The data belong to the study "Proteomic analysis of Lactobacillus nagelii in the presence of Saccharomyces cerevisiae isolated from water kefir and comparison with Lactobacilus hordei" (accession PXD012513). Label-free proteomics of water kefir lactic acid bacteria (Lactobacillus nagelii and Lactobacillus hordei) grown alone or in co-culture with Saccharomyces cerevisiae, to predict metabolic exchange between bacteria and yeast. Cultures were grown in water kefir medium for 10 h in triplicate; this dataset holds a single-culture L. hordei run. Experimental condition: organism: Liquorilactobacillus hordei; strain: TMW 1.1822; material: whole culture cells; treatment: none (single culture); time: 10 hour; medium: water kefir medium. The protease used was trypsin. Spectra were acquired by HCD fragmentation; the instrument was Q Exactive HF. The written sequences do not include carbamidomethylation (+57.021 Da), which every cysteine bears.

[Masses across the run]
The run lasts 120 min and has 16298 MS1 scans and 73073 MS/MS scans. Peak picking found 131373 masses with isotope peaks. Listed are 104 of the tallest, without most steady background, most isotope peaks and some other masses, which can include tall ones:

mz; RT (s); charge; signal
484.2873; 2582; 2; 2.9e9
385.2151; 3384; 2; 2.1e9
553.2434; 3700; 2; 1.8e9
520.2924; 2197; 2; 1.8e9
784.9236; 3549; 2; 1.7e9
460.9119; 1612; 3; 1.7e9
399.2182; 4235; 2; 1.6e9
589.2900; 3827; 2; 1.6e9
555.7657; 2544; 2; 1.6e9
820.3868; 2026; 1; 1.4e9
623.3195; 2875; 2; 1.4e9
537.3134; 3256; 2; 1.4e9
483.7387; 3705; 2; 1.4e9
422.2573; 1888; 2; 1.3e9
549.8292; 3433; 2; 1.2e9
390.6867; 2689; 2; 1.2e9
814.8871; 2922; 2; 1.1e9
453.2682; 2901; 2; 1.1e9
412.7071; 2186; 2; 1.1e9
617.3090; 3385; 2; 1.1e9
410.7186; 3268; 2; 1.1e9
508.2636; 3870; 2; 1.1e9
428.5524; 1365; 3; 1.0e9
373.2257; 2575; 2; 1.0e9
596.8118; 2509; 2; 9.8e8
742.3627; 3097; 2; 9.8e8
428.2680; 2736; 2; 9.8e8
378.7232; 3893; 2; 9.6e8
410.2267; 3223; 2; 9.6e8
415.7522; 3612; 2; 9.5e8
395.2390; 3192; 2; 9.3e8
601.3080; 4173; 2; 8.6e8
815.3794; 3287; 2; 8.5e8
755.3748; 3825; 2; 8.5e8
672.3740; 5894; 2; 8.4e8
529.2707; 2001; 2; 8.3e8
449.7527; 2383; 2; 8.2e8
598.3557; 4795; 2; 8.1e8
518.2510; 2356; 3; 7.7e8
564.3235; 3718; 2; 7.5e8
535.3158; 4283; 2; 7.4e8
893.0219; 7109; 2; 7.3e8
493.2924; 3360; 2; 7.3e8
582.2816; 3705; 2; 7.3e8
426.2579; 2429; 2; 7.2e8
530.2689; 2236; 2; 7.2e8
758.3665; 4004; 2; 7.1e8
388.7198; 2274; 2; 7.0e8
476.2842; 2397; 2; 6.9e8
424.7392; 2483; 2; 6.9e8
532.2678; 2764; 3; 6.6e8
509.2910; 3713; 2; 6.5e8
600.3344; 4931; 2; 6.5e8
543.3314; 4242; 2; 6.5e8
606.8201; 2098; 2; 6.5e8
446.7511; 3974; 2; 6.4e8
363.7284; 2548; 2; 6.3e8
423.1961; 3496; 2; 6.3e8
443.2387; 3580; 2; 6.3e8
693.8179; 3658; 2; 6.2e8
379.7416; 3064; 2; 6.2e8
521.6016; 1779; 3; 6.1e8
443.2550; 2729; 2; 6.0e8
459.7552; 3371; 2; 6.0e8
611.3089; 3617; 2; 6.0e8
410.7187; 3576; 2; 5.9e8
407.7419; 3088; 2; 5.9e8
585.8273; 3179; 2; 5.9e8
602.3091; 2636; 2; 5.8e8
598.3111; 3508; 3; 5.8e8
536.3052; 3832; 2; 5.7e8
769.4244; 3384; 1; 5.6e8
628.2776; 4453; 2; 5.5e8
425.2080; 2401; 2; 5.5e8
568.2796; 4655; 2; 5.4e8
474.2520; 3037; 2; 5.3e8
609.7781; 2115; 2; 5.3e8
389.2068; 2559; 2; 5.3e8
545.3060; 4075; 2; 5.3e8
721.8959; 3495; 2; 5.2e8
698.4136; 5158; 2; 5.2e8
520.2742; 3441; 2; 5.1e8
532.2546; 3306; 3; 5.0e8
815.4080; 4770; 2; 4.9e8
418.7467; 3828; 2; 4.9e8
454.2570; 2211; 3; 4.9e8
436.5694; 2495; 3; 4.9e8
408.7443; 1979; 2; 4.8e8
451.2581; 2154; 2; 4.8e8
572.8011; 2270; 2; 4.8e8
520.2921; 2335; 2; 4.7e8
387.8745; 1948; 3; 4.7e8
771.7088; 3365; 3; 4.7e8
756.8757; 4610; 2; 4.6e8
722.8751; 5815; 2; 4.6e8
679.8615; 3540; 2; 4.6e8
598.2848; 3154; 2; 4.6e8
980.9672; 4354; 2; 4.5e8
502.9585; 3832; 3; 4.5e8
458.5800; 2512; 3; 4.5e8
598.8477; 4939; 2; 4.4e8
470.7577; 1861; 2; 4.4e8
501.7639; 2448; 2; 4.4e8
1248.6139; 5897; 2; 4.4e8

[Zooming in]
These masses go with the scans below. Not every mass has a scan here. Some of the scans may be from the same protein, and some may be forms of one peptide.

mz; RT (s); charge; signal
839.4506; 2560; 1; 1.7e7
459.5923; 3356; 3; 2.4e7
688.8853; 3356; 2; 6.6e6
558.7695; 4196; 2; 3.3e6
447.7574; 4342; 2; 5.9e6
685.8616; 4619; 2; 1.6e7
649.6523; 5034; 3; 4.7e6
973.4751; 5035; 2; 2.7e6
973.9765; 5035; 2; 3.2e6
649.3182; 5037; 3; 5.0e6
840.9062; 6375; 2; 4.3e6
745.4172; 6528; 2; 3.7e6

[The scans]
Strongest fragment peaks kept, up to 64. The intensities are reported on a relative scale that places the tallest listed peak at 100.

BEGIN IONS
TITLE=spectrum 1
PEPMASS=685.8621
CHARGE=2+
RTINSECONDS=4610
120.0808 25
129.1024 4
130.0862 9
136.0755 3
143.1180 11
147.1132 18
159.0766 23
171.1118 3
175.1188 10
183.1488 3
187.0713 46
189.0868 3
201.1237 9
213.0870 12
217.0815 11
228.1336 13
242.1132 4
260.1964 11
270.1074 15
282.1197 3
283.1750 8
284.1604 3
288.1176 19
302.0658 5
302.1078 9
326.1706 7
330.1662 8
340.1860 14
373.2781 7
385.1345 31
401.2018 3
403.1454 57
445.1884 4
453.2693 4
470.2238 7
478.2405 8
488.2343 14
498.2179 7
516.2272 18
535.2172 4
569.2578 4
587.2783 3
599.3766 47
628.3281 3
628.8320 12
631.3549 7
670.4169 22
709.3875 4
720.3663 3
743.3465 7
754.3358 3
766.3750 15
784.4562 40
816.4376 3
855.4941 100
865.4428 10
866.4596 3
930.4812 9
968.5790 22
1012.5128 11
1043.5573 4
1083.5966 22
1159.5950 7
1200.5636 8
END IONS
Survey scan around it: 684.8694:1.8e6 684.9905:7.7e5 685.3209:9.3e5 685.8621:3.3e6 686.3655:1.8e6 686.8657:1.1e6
Peptide: DATDIANAPELIK
Certainty: 0.99
Fragment matches: 129.1024 = y1-H2O, 130.0862 = y1-NH3, 147.1132 = y1, 159.0766 = a2, 187.0713 = b2, 189.0868 = int TD-CO, 217.0815 = int TD, 260.1964 = y2, 270.1074 = b3-H2O, 288.1176 = b3, 330.1662 = int TDI, 340.1860 = int PEL, 373.2781 = y3, 385.1345 = b4-H2O, 401.2018 = int ATDI, 403.1454 = b4, 453.2693 = int PELI, 488.2343 = a5, 498.2179 = b5-H2O, 516.2272 = b5, 569.2578 = b6-H2O, 599.3766 = y5, 670.4169 = y6, 754.3358 = b8-H2O, 784.4562 = y7, 855.4941 = y8, 968.5790 = y9, 1083.5966 = y10

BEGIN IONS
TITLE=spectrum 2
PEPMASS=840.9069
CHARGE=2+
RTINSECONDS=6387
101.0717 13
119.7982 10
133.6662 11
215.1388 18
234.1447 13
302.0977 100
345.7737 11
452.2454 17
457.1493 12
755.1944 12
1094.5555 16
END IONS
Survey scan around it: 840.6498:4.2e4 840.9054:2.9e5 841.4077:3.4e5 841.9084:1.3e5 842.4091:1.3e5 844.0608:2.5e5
Peptide: QGQCILEDWVAFSK
Certainty: 0.60
Fragment matches: 101.0717 = a1, 234.1447 = y2, 452.2454 = y4, 457.1493 = b4-NH3, 1094.5555 = y9

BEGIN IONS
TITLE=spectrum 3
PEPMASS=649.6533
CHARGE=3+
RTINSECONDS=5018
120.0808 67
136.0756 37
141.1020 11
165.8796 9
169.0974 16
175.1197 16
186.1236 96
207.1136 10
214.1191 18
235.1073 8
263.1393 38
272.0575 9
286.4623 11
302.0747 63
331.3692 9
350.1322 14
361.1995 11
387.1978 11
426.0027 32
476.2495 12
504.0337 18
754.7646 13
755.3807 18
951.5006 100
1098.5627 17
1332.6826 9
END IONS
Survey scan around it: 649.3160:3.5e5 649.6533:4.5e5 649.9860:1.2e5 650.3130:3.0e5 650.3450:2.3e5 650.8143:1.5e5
Peptide: NVDGEVSFFPVSENIHR picked at isotope +1
Certainty: 0.90
Fragment matches: 120.0808 = imm(F), 175.1197 = y1, 186.1236 = a2, 207.1136 = int SF-CO, 214.1191 = b2, 235.1073 = int SF, 476.2495 = y8++, 755.3807 = y6, 951.5006 = y8, 1098.5627 = y9, 1332.6826 = y11

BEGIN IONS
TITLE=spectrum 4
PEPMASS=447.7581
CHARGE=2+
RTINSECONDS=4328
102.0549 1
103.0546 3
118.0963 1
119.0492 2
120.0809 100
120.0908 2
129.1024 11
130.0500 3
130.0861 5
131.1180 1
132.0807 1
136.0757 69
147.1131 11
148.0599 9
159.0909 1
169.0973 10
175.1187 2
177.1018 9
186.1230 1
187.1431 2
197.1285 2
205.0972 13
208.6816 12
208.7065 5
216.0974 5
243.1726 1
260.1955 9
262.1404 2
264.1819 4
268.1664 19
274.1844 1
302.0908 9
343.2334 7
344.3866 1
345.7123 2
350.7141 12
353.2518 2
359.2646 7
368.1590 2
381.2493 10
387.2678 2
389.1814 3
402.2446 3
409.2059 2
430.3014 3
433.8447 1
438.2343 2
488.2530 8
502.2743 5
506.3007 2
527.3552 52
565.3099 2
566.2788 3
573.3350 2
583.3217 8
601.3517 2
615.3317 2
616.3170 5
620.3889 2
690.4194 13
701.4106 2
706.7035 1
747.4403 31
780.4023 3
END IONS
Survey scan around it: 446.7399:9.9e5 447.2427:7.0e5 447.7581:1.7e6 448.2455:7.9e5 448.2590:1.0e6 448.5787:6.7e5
Peptide: FGYPAVLK
Certainty: 0.99
Fragment matches: 120.0809 = imm(F), 129.1024 = y1-H2O, 130.0861 = y1-NH3, 136.0757 = imm(Y), 147.1131 = y1, 169.0973 = int PA, 177.1018 = a2, 205.0972 = b2, 243.1726 = y2-NH3, 260.1955 = y2, 264.1819 = y5++, 268.1664 = int PAV, 345.7123 = y6++, 359.2646 = y3, 368.1590 = b3, 381.2493 = int PAVL, 389.1814 = int GYPA, 430.3014 = y4, 527.3552 = y5, 690.4194 = y6, 747.4403 = y7

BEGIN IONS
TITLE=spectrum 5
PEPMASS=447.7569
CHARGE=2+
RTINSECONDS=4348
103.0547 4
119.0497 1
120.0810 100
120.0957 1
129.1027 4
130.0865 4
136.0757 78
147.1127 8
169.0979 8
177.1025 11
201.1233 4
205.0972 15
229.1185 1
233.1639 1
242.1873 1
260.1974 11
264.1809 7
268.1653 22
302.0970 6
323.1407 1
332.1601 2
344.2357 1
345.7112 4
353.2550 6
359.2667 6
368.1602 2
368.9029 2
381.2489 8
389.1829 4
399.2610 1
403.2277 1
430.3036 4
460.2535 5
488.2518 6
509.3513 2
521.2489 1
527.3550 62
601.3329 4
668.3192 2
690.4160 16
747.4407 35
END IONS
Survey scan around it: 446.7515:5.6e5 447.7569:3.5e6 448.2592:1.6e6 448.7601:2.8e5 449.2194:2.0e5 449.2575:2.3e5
Same precursor as scan 4 and at about the same time. The peaks in common include that scan's y2, y3, y4, y5, y5++, y6, y6++ and y7.
Peptide: FGYPAVLK
Certainty: 0.99
Fragment matches: 120.0810 = imm(F), 129.1027 = y1-H2O, 130.0865 = y1-NH3, 136.0757 = imm(Y), 147.1127 = y1, 169.0979 = int PA, 177.1025 = a2, 205.0972 = b2, 242.1873 = y2-H2O, 260.1974 = y2, 264.1809 = y5++, 268.1653 = int PAV, 332.1601 = int YPA, 345.7112 = y6++, 359.2667 = y3, 368.1602 = b3, 381.2489 = int PAVL, 389.1829 = int GYPA, 430.3036 = y4, 527.3550 = y5, 690.4160 = y6, 747.4407 = y7

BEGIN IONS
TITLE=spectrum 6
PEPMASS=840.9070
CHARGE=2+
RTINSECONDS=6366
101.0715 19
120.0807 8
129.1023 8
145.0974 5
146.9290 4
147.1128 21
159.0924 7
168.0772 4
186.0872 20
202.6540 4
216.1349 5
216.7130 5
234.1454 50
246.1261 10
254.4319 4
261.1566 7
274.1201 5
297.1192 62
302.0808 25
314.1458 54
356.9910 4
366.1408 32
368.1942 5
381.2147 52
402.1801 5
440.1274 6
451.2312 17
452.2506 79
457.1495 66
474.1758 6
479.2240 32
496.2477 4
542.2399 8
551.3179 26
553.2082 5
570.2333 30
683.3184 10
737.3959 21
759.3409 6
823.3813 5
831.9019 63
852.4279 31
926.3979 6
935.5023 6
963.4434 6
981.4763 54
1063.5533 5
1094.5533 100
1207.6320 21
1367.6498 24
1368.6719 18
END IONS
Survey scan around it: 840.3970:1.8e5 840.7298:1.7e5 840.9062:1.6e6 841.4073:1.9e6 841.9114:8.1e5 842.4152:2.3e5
Peptide: QGQCILEDWVAFSK
Certainty: 0.99
Fragment matches: 101.0715 = a1, 120.0807 = imm(F), 129.1023 = y1-H2O, 147.1128 = y1, 159.0924 = imm(W), 168.0772 = b2-H2O, 186.0872 = b2, 216.1349 = y2-H2O, 234.1454 = y2, 246.1261 = int CI-CO, 274.1201 = int CI, 297.1192 = b3-NH3, 314.1458 = b3, 381.2147 = y3, 402.1801 = int QCI, 452.2506 = y4, 457.1495 = b4-NH3, 474.1758 = b4, 551.3179 = y5, 570.2333 = b5-NH3, 683.3184 = b6-NH3, 737.3959 = y6, 831.9019 = precursor-H2O++, 852.4279 = y7, 926.3979 = b8-H2O, 963.4434 = y8-H2O, 981.4763 = y8, 1094.5533 = y9, 1207.6320 = y10, 1367.6498 = y11

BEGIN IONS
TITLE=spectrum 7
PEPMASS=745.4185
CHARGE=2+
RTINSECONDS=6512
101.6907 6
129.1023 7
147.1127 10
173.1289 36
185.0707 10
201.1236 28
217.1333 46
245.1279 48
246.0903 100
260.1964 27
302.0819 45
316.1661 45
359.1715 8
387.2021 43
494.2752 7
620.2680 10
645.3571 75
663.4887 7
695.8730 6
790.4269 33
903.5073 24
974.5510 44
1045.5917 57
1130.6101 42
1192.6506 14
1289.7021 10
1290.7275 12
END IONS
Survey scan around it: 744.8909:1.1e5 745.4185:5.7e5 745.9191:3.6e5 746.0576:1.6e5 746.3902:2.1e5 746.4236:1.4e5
Peptide: VTPFAAINSLTDLK
Certainty: 0.99
Fragment matches: 129.1023 = y1-H2O, 147.1127 = y1, 173.1289 = a2, 201.1236 = b2, 217.1333 = int PF-CO, 245.1279 = int PF, 260.1964 = y2, 316.1661 = int PFA, 387.2021 = y7-NH3++, 645.3571 = y12++, 695.8730 = y13++, 790.4269 = y7, 903.5073 = y8, 974.5510 = y9, 1045.5917 = y10, 1192.6506 = y11, 1289.7021 = y12

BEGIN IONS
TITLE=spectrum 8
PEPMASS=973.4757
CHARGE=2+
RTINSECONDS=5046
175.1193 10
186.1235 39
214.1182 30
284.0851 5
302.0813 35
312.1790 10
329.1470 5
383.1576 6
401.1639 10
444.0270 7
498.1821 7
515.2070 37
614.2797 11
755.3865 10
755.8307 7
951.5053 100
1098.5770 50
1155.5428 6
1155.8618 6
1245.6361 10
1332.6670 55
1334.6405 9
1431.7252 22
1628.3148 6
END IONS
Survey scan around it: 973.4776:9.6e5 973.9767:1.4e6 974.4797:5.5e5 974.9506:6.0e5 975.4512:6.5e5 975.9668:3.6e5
Peptide: NVDGEVSFFPVSENIHR
Certainty: 0.99
Fragment matches: 175.1193 = y1, 186.1235 = a2, 214.1182 = b2, 312.1790 = y2, 329.1470 = b3, 498.1821 = b5-NH3, 515.2070 = b5, 614.2797 = b6, 755.3865 = y6, 951.5053 = y8, 1098.5770 = y9, 1245.6361 = y10, 1332.6670 = y11, 1431.7252 = y12

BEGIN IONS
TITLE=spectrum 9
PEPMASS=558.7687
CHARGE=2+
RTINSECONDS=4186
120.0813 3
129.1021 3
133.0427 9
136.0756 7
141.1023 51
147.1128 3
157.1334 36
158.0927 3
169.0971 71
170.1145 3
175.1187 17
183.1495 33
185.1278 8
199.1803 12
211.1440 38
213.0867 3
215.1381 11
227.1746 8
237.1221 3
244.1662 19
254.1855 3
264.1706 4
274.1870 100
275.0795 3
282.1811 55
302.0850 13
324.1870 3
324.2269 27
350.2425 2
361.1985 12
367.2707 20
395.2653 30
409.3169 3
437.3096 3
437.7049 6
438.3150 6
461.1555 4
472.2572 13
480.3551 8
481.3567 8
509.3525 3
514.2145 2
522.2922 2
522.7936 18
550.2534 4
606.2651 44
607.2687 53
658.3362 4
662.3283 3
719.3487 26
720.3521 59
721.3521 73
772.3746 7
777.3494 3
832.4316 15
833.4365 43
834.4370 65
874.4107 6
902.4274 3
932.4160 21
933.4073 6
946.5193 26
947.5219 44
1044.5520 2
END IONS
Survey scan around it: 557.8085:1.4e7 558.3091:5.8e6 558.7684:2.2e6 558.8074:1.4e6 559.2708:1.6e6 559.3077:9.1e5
Peptide: AICNWPMPK
Certainty: 0.90
Fragment matches: 129.1021 = y1-H2O, 133.0427 = imm(C(cam)), 147.1128 = y1, 157.1334 = a2, 185.1278 = b2, 244.1662 = y2, 472.2572 = y4, 550.2534 = precursor-NH3++, 658.3362 = y5, 772.3746 = y6, 932.4160 = y7

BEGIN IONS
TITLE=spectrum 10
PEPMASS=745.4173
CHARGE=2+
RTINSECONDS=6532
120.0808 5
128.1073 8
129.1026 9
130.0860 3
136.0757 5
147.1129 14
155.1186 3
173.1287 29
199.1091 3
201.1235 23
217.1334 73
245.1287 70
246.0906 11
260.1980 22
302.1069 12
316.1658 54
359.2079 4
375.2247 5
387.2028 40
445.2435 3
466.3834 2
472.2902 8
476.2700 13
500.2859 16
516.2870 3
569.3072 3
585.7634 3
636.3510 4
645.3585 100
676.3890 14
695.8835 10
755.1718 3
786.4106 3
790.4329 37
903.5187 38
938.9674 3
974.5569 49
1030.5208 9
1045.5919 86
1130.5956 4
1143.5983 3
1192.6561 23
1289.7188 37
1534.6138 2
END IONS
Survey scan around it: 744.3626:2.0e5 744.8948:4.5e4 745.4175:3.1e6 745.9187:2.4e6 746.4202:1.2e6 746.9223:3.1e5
The same precursor as scan 7 and at about the same time. Shared peaks include scan 7's y7, y8, y9, y10, y11, y12, y12++ and y13++.
Peptide: VTPFAAINSLTDLK
Certainty: 0.99
Fragment matches: 120.0808 = imm(F), 129.1026 = y1-H2O, 130.0860 = y1-NH3, 147.1129 = y1, 173.1287 = a2, 199.1091 = int TP, 201.1235 = b2, 217.1334 = int PF-CO, 245.1287 = int PF, 260.1980 = y2, 316.1658 = int PFA, 375.2247 = y3, 387.2028 = y7-NH3++, 445.2435 = b4, 476.2700 = y4, 500.2859 = int PFAAI, 516.2870 = b5, 569.3072 = b6-H2O, 636.3510 = y12-H2O++, 645.3585 = y12++, 676.3890 = y6, 695.8835 = y13++, 790.4329 = y7, 903.5187 = y8, 974.5569 = y9, 1045.5919 = y10, 1192.6561 = y11, 1289.7188 = y12

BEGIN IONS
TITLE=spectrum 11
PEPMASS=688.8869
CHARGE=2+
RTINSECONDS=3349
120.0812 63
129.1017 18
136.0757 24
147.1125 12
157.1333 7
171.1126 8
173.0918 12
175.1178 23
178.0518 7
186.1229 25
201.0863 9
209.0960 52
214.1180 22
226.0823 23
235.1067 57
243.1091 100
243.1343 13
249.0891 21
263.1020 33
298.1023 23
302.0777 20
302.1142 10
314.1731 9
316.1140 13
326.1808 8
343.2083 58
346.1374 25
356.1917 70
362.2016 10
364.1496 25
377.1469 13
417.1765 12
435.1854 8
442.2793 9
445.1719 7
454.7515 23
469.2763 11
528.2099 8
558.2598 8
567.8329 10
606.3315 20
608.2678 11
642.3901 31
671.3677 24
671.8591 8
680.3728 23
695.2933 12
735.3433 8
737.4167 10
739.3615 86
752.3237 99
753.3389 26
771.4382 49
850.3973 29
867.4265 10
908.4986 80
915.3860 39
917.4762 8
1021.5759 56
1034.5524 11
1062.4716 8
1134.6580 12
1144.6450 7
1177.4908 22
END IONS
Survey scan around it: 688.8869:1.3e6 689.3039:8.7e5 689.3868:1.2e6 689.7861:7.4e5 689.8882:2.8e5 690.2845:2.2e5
Peptide: NQILHESIVPAR
Certainty: 0.99
Fragment matches: 175.1178 = y1, 226.0823 = b2-NH3, 243.1091 = b2, 326.1808 = y3-NH3, 343.2083 = y3, 356.1917 = b3, 442.2793 = y4, 454.7515 = y8++, 469.2763 = b4, 567.8329 = y10++, 606.3315 = b5, 642.3901 = y6, 680.3728 = precursor-NH3++, 771.4382 = y7, 908.4986 = y8, 917.4762 = b8-H2O, 1021.5759 = y9, 1034.5524 = b9, 1134.6580 = y10
Likely also present: EADFYGSMDGASK (2+), giving 147.1125 = y1, 201.0863 = b2, 316.1140 = b3, 362.2016 = y4, 608.2678 = y6, 752.3237 = y8, 915.3860 = y9

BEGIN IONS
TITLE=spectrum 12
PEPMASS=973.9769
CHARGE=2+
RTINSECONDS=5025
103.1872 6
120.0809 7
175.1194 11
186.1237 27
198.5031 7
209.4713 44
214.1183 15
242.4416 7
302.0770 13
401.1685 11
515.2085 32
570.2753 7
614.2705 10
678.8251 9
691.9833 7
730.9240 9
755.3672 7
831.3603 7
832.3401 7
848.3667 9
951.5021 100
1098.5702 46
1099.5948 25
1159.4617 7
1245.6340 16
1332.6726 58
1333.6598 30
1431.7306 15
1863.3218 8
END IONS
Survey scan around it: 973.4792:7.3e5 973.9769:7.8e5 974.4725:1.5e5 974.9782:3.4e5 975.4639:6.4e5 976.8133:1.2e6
Peptide: NVDGEVSFFPVSENIHR picked at isotope +1
Certainty: 0.99
Fragment matches: 120.0809 = imm(F), 175.1194 = y1, 186.1237 = a2, 214.1183 = b2, 401.1685 = int VDGE, 515.2085 = b5, 614.2705 = b6, 755.3672 = y6, 831.3603 = b8-NH3, 848.3667 = b8, 951.5021 = y8, 1098.5702 = y9, 1245.6340 = y10, 1332.6726 = y11, 1431.7306 = y12

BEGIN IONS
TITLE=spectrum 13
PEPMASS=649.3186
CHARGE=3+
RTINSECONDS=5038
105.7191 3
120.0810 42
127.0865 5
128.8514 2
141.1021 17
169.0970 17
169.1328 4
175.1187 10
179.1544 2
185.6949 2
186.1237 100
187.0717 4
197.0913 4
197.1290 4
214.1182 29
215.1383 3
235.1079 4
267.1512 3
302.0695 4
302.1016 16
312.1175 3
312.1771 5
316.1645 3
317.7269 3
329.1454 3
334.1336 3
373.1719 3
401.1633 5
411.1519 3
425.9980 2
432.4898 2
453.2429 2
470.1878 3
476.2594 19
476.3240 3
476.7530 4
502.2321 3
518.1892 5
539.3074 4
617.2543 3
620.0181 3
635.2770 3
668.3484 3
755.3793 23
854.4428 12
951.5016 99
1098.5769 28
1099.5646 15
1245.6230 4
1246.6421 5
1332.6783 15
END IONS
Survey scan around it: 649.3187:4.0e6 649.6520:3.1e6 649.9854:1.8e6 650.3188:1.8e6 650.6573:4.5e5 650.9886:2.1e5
The same neutral mass as scan 8, at another charge and at about the same time. Recurring here: that scan's b3, y1, y2, y6, y8, y9, y10 and y11.
Peptide: NVDGEVSFFPVSENIHR
Certainty: 0.99
Fragment matches: 120.0810 = imm(F), 169.1328 = int PV-CO, 175.1187 = y1, 186.1237 = a2, 187.0717 = int GE, 197.0913 = b2-NH3, 197.1290 = int PV, 214.1182 = b2, 235.1079 = int SF, 312.1175 = b3-NH3, 312.1771 = y2, 329.1454 = b3, 373.1719 = int GEVS, 401.1633 = int VDGE, 476.2594 = y8++, 539.3074 = y4, 668.3484 = y5, 755.3793 = y6, 854.4428 = y7, 951.5016 = y8, 1098.5769 = y9, 1245.6230 = y10, 1332.6783 = y11

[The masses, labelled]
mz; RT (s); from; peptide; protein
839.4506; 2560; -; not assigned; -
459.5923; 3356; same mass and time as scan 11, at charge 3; NQILHESIVPAR; purK
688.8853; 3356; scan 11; NQILHESIVPAR; purK
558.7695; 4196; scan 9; AICNWPMPK; purK
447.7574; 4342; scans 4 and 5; FGYPAVLK; purK
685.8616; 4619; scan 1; DATDIANAPELIK; purK
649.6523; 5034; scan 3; NVDGEVSFFPVSENIHR picked at isotope +1; purK
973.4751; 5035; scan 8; NVDGEVSFFPVSENIHR; purK
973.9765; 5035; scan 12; NVDGEVSFFPVSENIHR picked at isotope +1; purK
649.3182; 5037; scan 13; NVDGEVSFFPVSENIHR; purK
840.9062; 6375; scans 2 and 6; QGQCILEDWVAFSK; purK
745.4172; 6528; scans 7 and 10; VTPFAAINSLTDLK; purK

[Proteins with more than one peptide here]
- Scans 1, 3, 4, 5, 6, 7, 8, 9, 10, 11, 12 and 13: 7 peptides of N5-carboxyaminoimidazole ribonucleotide synthase (purK, A0A3S6QN33, Liquorilactobacillus hordei). These scans cover residues 159-172, 178-185, 201-227, 236-264 and 333-341 of its 411 residues. Scan 2 may belong here too.